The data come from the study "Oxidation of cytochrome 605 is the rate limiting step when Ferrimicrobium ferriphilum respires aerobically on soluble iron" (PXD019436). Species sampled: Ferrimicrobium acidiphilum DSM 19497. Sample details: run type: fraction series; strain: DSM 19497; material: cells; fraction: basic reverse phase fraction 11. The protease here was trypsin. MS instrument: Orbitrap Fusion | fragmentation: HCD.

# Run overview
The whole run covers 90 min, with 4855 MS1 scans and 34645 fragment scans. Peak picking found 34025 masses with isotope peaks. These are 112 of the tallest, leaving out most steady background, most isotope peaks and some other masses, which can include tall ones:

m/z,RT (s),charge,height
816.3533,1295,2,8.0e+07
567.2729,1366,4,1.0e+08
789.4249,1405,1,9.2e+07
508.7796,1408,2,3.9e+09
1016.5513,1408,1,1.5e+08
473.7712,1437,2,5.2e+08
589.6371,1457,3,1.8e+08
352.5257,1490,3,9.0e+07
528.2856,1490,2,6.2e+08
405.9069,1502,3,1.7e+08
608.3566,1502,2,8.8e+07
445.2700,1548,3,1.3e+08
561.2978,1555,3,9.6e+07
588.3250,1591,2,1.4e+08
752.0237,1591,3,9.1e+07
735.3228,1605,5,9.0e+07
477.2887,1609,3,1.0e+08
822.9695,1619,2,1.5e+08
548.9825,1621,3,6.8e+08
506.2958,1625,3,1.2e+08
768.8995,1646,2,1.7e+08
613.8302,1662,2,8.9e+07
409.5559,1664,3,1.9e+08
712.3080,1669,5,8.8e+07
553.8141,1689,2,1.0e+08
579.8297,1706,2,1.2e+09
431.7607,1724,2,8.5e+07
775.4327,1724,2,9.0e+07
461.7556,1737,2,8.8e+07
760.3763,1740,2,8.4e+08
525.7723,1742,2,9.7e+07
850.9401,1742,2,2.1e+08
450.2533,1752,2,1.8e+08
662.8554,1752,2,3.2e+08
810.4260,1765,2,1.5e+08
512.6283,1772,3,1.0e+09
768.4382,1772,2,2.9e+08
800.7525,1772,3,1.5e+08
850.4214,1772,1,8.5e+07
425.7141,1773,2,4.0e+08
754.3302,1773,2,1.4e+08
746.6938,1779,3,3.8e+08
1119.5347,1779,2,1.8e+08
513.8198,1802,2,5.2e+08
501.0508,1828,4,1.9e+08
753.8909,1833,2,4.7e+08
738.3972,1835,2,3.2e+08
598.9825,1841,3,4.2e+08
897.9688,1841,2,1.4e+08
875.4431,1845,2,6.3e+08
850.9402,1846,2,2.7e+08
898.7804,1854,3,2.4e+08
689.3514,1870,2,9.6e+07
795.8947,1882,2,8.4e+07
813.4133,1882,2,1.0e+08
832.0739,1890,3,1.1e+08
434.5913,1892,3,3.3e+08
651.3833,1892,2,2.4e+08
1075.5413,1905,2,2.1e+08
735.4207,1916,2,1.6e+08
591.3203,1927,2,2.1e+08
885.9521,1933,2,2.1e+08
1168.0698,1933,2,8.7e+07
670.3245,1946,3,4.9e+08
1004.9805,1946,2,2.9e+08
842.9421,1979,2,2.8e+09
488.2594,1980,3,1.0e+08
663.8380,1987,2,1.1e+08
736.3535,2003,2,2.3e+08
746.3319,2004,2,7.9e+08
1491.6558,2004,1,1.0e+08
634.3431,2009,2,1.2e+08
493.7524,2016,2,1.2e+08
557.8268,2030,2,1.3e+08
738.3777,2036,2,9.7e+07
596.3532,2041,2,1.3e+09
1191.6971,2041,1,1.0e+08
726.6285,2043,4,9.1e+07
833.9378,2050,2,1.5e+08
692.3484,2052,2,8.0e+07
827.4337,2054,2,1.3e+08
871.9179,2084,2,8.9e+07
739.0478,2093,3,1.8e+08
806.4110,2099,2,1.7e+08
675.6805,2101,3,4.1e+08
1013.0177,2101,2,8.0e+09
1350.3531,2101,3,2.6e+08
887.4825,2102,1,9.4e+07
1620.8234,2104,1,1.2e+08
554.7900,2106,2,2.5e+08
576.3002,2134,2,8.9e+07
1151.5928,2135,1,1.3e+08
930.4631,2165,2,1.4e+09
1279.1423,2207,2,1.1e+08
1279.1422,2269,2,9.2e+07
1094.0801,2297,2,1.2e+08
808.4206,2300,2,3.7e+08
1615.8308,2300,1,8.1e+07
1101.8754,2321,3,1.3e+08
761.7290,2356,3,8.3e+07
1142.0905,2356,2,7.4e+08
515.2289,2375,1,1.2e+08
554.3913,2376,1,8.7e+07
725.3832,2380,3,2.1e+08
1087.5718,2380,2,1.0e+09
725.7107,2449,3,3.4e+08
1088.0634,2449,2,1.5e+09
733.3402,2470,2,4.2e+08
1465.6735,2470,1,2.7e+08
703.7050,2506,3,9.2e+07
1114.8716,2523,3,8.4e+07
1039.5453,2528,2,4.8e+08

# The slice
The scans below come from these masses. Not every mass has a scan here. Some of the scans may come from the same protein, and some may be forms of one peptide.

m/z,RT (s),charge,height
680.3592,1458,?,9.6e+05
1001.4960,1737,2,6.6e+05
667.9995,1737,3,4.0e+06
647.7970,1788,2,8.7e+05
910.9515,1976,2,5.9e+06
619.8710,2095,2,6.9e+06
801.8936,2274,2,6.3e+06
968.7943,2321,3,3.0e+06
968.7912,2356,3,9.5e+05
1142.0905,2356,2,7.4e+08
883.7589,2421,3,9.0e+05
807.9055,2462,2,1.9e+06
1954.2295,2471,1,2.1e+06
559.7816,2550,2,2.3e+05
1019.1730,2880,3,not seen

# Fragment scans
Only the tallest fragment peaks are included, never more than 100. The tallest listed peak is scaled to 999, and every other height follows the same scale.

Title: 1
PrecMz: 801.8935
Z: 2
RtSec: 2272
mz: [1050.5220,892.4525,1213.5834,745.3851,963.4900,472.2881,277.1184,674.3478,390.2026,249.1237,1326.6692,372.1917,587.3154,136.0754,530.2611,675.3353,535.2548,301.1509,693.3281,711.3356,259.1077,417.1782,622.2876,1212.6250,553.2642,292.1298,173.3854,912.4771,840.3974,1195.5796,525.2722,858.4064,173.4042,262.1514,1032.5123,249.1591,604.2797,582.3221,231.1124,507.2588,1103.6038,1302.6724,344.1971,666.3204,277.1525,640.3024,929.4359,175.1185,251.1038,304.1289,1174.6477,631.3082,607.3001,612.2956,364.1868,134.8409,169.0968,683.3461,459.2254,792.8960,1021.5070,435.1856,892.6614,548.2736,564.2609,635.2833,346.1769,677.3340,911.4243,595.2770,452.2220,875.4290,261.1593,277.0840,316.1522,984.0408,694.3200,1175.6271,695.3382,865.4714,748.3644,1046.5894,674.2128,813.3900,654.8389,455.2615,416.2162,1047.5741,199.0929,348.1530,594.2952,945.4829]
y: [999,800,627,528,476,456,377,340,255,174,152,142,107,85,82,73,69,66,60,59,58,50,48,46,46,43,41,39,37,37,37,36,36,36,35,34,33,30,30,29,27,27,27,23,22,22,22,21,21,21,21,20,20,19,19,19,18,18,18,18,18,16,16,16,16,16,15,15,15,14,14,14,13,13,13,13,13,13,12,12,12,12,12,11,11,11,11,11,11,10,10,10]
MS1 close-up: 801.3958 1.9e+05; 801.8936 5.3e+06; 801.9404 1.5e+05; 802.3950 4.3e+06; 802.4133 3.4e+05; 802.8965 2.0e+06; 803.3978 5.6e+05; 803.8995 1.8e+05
Best candidate: EFLYSAFASDPISR [very strong, 99%]
Assigned peaks:
mz,ion
175.1185,y1 +R
262.1514,y2 +S
472.2881,y4 +PI
587.3154,y5 +D
674.3478,y6 +S
745.3851,y7 +A
892.4525,y8 +F
963.4900,y9 +A
1050.5220,y10 +S
1213.5834,y11 +Y
607.3001,y11²⁺
1326.6692,y12 +L
277.1184,b2 +EF
390.2026,b3 +L
553.2642,b4 +Y
640.3024,b5 +S
711.3356,b6 +A
858.4064,b7 +F
929.4359,b8 +A
455.2615,y4-NH3
364.1868,y7-H2O²⁺
875.4290,y8-NH3
945.4829,y9-H2O
1032.5123,y10-H2O
1195.5796,y11-H2O
654.8389,y12-H2O²⁺
259.1077,b2-H2O
372.1917,b3-H2O
535.2548,b4-H2O
622.2876,b5-H2O
693.3281,b6-H2O
840.3974,b7-H2O
911.4243,b8-H2O
249.1237,a2
525.2722,a4
792.8960,prec-H2O²⁺
249.1591,internal LY-CO
251.1038,internal YS
261.1593,internal FL
277.1525,internal LY
136.0754,immonium Y

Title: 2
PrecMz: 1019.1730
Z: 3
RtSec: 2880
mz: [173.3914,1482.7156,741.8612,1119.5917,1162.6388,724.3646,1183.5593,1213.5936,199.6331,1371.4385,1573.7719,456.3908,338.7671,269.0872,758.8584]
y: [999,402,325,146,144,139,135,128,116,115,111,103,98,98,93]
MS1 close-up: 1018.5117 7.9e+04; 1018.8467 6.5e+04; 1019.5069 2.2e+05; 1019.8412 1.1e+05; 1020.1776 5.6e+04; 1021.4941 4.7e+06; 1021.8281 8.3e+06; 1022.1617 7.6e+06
Best candidate: MVTNELMGEKLDIVPFSEDVVEYLER [weak, 60%]
Assigned peaks:
mz,ion
1482.7156,y12
741.8612,y12²⁺
1573.7719,b14

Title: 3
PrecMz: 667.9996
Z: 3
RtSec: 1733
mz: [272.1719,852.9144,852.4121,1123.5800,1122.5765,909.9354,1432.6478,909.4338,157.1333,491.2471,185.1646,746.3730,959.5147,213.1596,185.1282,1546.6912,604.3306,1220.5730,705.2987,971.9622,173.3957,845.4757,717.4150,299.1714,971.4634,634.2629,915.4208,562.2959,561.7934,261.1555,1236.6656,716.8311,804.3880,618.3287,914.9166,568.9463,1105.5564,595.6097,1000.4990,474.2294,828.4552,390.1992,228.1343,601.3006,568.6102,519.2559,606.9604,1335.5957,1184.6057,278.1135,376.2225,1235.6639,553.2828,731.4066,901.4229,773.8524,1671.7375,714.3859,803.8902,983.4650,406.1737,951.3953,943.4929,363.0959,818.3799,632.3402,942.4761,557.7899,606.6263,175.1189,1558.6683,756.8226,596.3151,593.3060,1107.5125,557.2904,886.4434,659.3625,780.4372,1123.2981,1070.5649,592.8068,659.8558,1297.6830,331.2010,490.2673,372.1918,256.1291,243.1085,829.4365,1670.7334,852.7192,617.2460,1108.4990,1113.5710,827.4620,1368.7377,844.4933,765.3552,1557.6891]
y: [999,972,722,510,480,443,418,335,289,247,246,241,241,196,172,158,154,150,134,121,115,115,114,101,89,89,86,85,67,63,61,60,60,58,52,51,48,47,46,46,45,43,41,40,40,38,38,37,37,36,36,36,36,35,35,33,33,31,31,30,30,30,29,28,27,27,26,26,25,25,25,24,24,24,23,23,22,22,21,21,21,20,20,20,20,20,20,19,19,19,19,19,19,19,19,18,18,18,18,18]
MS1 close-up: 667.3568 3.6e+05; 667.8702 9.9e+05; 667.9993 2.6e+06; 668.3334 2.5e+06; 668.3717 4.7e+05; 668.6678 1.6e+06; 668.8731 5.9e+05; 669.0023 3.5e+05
Best candidate: ALNPDLRPGSYLAC[Carbamidomethyl]SDPR [very strong, 99%]
Assigned peaks:
mz,ion
175.1189,y1 +R
272.1719,y2 +P
474.2294,y4 +SD
634.2629,y5 +C[Carbamidomethyl]
705.2987,y6 +A
818.3799,y7 +L
746.3730,y13²⁺
803.8902,y14²⁺ +D
852.4121,y15²⁺ +P
568.6102,y15³⁺
909.4338,y16²⁺ +N
606.6263,y16³⁺
185.1282,b2 +AL
299.1714,b3 +N
780.4372,b7
1184.6057,b11
592.8068,b11²⁺
1297.6830,b12 +L
1368.7377,b13 +A
157.1333,a2
363.0959,internal C[Carbamidomethyl]SD
568.9463,y15³⁺ iso1
593.3060,b11²⁺ iso1
606.9604,y16³⁺ iso1
852.9144,y15²⁺ iso1
909.9354,y16²⁺ iso1

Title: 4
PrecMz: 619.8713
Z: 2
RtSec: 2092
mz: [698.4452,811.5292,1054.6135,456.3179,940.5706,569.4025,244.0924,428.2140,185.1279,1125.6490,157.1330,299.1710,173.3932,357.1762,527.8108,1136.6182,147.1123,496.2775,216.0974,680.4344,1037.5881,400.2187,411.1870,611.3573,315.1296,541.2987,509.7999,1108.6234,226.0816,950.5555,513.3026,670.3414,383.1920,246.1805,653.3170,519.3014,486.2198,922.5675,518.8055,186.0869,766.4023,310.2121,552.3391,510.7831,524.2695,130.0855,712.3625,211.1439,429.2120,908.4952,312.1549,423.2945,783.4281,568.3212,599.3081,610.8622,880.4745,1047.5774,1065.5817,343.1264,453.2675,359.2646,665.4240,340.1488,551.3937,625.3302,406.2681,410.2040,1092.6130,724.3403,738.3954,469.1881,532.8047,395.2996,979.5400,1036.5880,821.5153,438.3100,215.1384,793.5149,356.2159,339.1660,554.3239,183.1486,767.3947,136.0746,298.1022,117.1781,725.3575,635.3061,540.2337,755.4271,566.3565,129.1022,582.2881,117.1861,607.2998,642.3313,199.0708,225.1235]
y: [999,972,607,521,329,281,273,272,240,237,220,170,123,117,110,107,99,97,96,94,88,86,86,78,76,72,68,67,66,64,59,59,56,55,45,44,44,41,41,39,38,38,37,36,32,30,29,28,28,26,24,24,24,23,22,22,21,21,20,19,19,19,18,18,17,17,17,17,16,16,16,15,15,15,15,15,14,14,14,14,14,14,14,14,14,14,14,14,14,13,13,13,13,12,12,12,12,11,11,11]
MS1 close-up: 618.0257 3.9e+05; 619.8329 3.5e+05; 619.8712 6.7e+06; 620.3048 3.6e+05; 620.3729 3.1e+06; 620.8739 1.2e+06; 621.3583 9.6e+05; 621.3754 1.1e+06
Best candidate: LANEIELPLVK [very strong, 99%]
Assigned peaks:
mz,ion
147.1123,y1 +K
246.1805,y2 +V
359.2646,y3 +L
456.3179,y4 +P
569.4025,y5 +L
698.4452,y6 +E
811.5292,y7 +I
406.2681,y7²⁺
940.5706,y8 +E
1054.6135,y9 +N
527.8108,y9²⁺
1125.6490,y10 +A
185.1279,b2 +LA
299.1710,b3 +N
428.2140,b4 +E
541.2987,b5 +I
670.3414,b6 +E
783.4281,b7 +L
880.4745,b8 +P
129.1022,y1-H2O
130.0855,y1-NH3
438.3100,y4-H2O
680.4344,y6-H2O
793.5149,y7-H2O
922.5675,y8-H2O
1037.5881,y9-NH3
518.8055,y9-H2O²⁺
519.3014,y9-NH3²⁺
1108.6234,y10-NH3
554.3239,y10-H2O²⁺
410.2040,b4-H2O
411.1870,b4-NH3
524.2695,b5-NH3
653.3170,b6-NH3
766.4023,b7-NH3
157.1330,a2
400.2187,a4
513.3026,a5
755.4271,a7
610.8622,prec-H2O²⁺
611.3573,prec-NH3²⁺
183.1486,internal LP-CO
186.0869,internal AN
211.1439,internal LP
216.0974,internal NE-CO
226.0816,internal NE-H2O
244.0924,internal NE
310.2121,internal PLV
315.1296,internal ANE
339.1660,internal NEI-H2O
356.2159,internal IEL
357.1762,internal NEI
423.2945,internal LPLV
453.2675,internal IELP
486.2198,internal NEIE

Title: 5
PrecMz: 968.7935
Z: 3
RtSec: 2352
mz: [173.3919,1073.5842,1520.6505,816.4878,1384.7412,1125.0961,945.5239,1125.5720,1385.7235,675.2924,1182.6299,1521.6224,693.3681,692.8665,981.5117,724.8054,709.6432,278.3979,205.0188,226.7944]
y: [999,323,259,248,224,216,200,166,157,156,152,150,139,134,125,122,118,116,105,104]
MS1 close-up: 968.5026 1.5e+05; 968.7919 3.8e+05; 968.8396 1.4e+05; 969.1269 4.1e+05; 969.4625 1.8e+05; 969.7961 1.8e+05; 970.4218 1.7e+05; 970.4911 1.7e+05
Best candidate: FFN[Deamidated]HQPDLNYENPDVQEAMLQVVR [weak, 45%]; alternatively FFNHQ[Deamidated]PDLNYENPDVQEAMLQVVR [very weak, 10%]
Assigned peaks, taking the likeliest candidate:
mz,ion
816.4878,y7
945.5239,y8 +E
1073.5842,y9 +Q
1384.7412,y12 +PDV
692.8665,y12²⁺
675.2924,b5
1520.6505,b12
693.3681,y12²⁺ iso1

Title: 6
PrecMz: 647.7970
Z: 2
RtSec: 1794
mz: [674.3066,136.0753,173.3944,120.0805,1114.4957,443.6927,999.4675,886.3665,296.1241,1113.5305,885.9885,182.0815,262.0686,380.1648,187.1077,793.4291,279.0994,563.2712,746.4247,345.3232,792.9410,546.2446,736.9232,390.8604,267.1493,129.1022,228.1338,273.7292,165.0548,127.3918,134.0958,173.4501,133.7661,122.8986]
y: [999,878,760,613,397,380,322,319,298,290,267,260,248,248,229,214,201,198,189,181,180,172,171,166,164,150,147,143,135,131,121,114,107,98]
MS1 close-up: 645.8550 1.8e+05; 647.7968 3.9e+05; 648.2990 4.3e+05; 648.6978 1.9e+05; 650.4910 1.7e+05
Best candidate: FFNHQPDLNY [very strong, 99%]
Assigned peaks:
mz,ion
182.0815,y1 +Y
296.1241,y2 +N
546.2446,b4
674.3066,b5 +Q
443.6927,b7²⁺ +PD
999.4675,b8 +L
1113.5305,b9 +N
279.0994,y2-NH3
267.1493,a2
228.1338,internal LN
380.1648,internal NHQ
120.0805,immonium F
136.0753,immonium Y

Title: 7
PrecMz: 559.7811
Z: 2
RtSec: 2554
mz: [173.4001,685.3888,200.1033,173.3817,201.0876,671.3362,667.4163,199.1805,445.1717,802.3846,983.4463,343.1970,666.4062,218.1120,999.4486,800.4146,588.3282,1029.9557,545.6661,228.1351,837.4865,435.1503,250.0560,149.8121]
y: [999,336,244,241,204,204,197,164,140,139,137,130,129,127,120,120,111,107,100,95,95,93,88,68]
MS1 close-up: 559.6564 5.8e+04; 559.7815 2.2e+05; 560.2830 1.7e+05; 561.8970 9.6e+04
Best candidate: LIWEEMVQA [strong, 85%]
Assigned peaks:
mz,ion
218.1120,y2 +QA
671.3362,b5
802.3846,b6 +M
200.1033,y2-H2O
201.0876,y2-NH3
199.1805,a2

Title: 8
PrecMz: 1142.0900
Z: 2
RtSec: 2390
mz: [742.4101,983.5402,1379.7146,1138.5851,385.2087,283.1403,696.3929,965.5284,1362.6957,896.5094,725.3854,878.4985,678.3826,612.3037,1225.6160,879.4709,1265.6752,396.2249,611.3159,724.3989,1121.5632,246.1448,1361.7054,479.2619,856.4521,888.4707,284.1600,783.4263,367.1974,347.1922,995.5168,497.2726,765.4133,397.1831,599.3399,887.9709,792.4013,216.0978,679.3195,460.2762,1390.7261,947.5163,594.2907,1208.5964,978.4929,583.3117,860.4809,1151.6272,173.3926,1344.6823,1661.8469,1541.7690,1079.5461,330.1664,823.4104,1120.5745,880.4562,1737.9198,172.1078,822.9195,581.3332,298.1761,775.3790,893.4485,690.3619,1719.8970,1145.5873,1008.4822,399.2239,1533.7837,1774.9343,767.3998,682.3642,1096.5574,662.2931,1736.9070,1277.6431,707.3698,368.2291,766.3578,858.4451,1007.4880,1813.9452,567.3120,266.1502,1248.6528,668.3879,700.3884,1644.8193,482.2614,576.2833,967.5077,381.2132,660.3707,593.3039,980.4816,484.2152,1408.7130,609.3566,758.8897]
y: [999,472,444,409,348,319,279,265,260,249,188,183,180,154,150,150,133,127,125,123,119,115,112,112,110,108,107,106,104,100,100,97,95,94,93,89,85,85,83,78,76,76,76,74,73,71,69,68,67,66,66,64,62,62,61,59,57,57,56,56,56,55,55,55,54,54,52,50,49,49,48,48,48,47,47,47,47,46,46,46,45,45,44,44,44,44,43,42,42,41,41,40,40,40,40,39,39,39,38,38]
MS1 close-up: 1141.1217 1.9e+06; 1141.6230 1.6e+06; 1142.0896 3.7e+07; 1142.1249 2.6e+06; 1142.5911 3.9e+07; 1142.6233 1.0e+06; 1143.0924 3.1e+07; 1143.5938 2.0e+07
Best candidate: no reliable match

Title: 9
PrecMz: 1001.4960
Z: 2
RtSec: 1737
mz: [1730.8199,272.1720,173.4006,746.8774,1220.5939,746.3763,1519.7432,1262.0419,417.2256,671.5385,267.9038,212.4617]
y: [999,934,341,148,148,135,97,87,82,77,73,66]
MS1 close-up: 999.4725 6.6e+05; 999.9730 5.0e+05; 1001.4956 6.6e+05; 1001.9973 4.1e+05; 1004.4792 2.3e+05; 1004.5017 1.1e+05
Best candidate: ALNPDLRPGSYLAC[Carbamidomethyl]SDPR [weak, 60%]
Assigned peaks:
mz,ion
272.1720,y2 +PR
746.3763,y13²⁺
1730.8199,b16
746.8774,y13²⁺ iso1

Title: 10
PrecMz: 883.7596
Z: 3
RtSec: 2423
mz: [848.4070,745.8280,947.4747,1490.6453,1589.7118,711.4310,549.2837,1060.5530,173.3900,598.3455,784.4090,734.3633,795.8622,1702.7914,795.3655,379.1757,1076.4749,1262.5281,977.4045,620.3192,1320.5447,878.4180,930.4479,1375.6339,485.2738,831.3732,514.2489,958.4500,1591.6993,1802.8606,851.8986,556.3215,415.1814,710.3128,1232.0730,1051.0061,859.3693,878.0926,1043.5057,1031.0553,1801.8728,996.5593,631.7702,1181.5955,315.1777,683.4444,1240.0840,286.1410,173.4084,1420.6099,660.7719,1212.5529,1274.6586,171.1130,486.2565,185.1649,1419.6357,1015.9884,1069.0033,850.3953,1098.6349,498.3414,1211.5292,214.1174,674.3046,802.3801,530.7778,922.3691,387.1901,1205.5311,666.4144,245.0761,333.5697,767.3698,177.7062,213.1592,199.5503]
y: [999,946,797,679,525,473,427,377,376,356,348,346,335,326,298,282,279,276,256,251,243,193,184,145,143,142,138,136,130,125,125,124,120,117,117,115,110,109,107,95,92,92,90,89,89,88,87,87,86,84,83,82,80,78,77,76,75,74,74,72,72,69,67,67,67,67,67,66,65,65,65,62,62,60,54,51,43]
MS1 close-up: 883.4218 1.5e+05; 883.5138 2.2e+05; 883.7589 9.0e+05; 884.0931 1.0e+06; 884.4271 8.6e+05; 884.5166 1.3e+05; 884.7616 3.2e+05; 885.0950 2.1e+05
Best candidate: AVDEVYDHFGELDVLVNNAGIGM[Oxidation]R [very strong, 99%]
Assigned peaks:
mz,ion
379.1757,y3 +GM[Oxidation]R
549.2837,y5 +GI
620.3192,y6 +A
734.3633,y7 +N
848.4070,y8 +N
947.4747,y9 +V
1060.5530,y10 +L
530.7778,y10²⁺
1274.6586,y12 +DV
1240.0840,y22²⁺
171.1130,b2 +AV
286.1410,b3 +D
415.1814,b4 +E
514.2489,b5 +V
1076.4749,b9
1262.5281,b11 +GE
631.7702,b11²⁺
1375.6339,b12 +L
1490.6453,b13 +D
745.8280,b13²⁺
1589.7118,b14 +V
795.3655,b14²⁺
1702.7914,b15 +L
851.8986,b15²⁺
1801.8728,b16 +V
958.4500,b17²⁺ +N
1051.0061,b19²⁺ +NA
315.1777,y3-CH4SO
556.3215,y6-CH4SO
784.4090,y8-CH4SO
831.3732,y8-NH3
930.4479,y9-NH3
996.5593,y10-CH4SO
387.1901,a4
486.2565,a5
878.0926,prec-NH3³⁺
185.1649,internal VL-CO
213.1592,internal VL
214.1174,internal VN
245.0761,internal DE
795.8622,b14²⁺ iso1

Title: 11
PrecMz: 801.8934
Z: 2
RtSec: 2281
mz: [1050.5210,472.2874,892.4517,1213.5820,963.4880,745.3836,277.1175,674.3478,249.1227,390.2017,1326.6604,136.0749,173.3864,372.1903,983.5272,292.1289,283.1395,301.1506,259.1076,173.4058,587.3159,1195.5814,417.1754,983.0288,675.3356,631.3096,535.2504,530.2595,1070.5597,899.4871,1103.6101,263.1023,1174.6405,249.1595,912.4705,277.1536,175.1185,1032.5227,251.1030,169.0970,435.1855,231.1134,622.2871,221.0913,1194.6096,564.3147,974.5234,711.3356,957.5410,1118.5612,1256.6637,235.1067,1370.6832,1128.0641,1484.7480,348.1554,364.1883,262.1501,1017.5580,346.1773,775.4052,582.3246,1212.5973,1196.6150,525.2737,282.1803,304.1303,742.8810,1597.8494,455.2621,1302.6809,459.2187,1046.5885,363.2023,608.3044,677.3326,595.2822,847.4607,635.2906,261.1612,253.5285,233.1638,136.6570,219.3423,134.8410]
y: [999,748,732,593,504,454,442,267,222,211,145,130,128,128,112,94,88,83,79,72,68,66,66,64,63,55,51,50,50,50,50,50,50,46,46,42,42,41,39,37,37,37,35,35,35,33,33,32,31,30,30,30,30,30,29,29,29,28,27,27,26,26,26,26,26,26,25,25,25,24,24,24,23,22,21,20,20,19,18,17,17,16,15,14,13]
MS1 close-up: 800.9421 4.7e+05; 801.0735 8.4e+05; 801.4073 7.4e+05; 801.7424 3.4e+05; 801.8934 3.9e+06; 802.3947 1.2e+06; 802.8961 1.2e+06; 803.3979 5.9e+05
The same precursor as scan 1 and at about the same time. Shared peaks include that scan's y5, y6, y7, y8, y9, y10, y11 and y12.
Best candidate: EFLYSAFASDPISR [very strong, 99%]
Assigned peaks:
mz,ion
175.1185,y1 +R
262.1501,y2 +S
472.2874,y4 +PI
587.3159,y5 +D
674.3478,y6 +S
745.3836,y7 +A
892.4517,y8 +F
963.4880,y9 +A
1050.5210,y10 +S
1213.5820,y11 +Y
1326.6604,y12 +L
277.1175,b2 +EF
390.2017,b3 +L
711.3356,b6 +YSA
455.2621,y4-NH3
364.1883,y7-H2O²⁺
1195.5814,y11-H2O
259.1076,b2-H2O
372.1903,b3-H2O
535.2504,b4-H2O
622.2871,b5-H2O
249.1227,a2
233.1638,internal FL-CO
249.1595,internal LY-CO
251.1030,internal YS
261.1612,internal FL
277.1536,internal LY
136.0749,immonium Y

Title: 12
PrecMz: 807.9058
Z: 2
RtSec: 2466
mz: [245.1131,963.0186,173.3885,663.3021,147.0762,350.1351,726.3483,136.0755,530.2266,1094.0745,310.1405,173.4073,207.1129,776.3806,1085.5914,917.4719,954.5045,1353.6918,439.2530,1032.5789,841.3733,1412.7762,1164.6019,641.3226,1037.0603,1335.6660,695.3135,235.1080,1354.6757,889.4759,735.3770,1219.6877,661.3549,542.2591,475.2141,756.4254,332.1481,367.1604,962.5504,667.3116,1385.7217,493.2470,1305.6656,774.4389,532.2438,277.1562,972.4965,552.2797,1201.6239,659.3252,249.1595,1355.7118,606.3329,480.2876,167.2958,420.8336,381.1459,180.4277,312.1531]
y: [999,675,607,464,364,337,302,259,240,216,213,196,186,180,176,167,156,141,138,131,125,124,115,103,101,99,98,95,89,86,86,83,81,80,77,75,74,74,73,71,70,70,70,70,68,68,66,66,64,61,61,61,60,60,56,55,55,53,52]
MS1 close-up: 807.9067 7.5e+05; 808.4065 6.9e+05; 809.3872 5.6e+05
Best candidate: LYSSPIIDPVYGYQ [very strong, 99%]
Assigned peaks:
mz,ion
147.0762,y1 +Q
310.1405,y2 +Y
367.1604,y3 +G
530.2266,y4 +Y
726.3483,y6 +PV
841.3733,y7 +D
1164.6019,y10 +PII
277.1562,b2 +LY
661.3549,b6
774.4389,b7 +I
889.4759,b8 +D
1085.5914,b10 +PV
1305.6656,b12 +YG
350.1351,y3-NH3
756.4254,b7-H2O
249.1595,a2
439.2530,internal PIID
136.0755,immonium Y

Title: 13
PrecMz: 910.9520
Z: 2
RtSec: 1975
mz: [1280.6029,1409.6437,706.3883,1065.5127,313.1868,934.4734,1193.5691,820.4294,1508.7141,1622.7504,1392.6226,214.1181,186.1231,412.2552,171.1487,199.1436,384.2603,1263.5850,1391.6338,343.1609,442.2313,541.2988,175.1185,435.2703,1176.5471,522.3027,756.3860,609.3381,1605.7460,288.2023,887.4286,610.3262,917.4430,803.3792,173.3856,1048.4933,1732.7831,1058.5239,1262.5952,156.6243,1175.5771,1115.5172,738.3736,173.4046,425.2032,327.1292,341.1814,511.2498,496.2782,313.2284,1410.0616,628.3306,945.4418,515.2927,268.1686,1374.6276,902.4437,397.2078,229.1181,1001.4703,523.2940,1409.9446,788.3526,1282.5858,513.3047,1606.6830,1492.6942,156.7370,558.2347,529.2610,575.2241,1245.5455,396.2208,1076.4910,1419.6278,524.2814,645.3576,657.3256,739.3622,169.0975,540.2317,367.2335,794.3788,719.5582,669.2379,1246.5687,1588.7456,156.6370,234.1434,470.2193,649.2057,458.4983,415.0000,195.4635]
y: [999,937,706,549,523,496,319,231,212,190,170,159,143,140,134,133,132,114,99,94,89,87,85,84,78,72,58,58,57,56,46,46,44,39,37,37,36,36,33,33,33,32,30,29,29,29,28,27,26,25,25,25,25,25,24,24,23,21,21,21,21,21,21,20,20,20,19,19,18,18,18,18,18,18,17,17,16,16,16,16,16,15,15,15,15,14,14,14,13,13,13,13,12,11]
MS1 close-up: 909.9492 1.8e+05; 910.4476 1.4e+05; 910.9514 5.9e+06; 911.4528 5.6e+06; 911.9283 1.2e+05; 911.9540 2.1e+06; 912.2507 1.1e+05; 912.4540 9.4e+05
Best candidate: VVNVESQMNNPSSFLR [very strong, 99%]
Assigned peaks:
mz,ion
175.1185,y1 +R
288.2023,y2 +L
435.2703,y3 +F
522.3027,y4 +S
609.3381,y5 +S
706.3883,y6 +P
820.4294,y7 +N
934.4734,y8 +N
1065.5127,y9 +M
1193.5691,y10 +Q
1280.6029,y11 +S
1409.6437,y12 +E
1508.7141,y13 +V
1622.7504,y14 +N
199.1436,b2 +VV
313.1868,b3 +N
412.2552,b4 +V
541.2988,b5 +E
628.3306,b6 +S
756.3860,b7 +Q
887.4286,b8 +M
1001.4703,b9 +N
1115.5172,b10 +N
917.4430,y8-NH3
1048.4933,y9-NH3
1176.5471,y10-NH3
1262.5952,y11-H2O
1263.5850,y11-NH3
1391.6338,y12-H2O
1392.6226,y12-NH3
738.3736,b7-H2O
739.3622,b7-NH3
171.1487,a2
384.2603,a4
513.3047,a5
902.4437,prec-NH3²⁺
186.1231,internal VN-CO
214.1181,internal VN
229.1181,internal VE
343.1609,internal NVE
442.2313,internal VNVE

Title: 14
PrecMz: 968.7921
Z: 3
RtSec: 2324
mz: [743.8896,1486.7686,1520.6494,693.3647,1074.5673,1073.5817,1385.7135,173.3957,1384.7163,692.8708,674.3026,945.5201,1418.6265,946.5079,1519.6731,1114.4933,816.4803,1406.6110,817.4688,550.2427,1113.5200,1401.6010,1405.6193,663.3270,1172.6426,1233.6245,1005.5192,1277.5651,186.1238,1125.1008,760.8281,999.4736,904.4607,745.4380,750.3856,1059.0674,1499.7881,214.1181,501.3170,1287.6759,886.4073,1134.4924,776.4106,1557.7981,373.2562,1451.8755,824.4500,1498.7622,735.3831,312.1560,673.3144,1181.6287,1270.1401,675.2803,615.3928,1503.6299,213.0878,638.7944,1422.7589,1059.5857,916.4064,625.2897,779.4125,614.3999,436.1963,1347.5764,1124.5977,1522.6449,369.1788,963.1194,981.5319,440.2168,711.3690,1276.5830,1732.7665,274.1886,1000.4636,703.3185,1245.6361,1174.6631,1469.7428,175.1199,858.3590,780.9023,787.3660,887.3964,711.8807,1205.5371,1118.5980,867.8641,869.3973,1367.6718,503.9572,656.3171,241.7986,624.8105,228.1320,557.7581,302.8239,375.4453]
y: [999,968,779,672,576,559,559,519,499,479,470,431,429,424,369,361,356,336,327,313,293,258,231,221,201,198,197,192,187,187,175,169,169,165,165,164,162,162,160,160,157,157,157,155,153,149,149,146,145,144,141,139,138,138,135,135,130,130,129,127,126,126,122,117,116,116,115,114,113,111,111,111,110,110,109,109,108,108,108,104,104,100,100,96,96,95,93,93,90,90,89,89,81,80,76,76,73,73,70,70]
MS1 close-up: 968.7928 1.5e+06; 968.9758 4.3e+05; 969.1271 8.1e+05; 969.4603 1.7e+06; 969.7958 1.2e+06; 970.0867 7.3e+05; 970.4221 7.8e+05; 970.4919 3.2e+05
Best candidate: FFNHQPDLNYEN[Deamidated]PDVQEAMLQVVR [weak, 50%]; alternatively FFNHQPDLN[Deamidated]YENPDVQEAMLQVVR [weak, 45%]
Assigned peaks, taking the likeliest candidate:
mz,ion
175.1199,y1 +R
274.1886,y2 +V
373.2562,y3 +V
501.3170,y4 +Q
614.3999,y5 +L
745.4380,y6 +M
816.4803,y7 +A
945.5201,y8 +E
1073.5817,y9 +Q
1172.6426,y10 +V
1287.6759,y11 +D
1384.7163,y12 +P
692.8708,y12²⁺
750.3856,y13²⁺ +N[Deamidated]
674.3026,b5
999.4736,b8 +PDL
1113.5200,b9 +N
1276.5830,b10 +Y
638.7944,b10²⁺
1405.6193,b11 +E
703.3185,b11²⁺
1520.6494,b12 +N[Deamidated]
760.8281,b12²⁺
916.4064,b15²⁺ +PDV
1503.6299,b12-NH3
858.3590,b14-NH3²⁺
963.1194,prec-NH3³⁺
312.1560,internal PDV
440.2168,internal PDLN
1385.7135,y12 iso1
1406.6110,b11 iso1

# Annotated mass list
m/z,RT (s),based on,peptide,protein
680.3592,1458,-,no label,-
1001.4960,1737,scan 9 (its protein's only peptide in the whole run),ALNPDLRPGSYLAC[Carbamidomethyl]SDPR (uncertain),"pckG, if the peptide is right (rests on one peptide)"
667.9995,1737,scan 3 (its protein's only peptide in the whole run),ALNPDLRPGSYLAC[Carbamidomethyl]SDPR,pckG (rests on one peptide)
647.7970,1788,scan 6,FFNHQPDLNY,treS
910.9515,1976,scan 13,VVNVESQMNNPSSFLR,treS
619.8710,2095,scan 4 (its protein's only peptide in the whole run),LANEIELPLVK,polA (rests on one peptide)
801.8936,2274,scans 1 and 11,EFLYSAFASDPISR,treS
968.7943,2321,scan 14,FFNHQPDLNYEN[Deamidated]PDVQEAMLQVVR (site uncertain),treS
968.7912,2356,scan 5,FFN[Deamidated]HQPDLNYENPDVQEAMLQVVR (only a guess),"treS, if the peptide is right"
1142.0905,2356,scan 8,no label,-
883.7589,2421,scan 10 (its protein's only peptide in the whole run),AVDEVYDHFGELDVLVNNAGIGM[Oxidation]R,gno (rests on one peptide)
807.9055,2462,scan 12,LYSSPIIDPVYGYQ,treS
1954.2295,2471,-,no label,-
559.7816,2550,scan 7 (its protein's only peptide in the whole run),LIWEEMVQA,murG (rests on one peptide)
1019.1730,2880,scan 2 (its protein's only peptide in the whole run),MVTNELMGEKLDIVPFSEDVVEYLER (uncertain),"nusA, if the peptide is right (rests on one peptide)"

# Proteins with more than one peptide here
- Scans 1, 6, 11, 12, 13 and 14: 5 peptides of maltose alpha-D-glucosyltransferase (treS, A0A0D8FYM6). These scans cover residues 176-199, 333-346 and 424-453 of its 557 residues. Scan 5 may belong here too.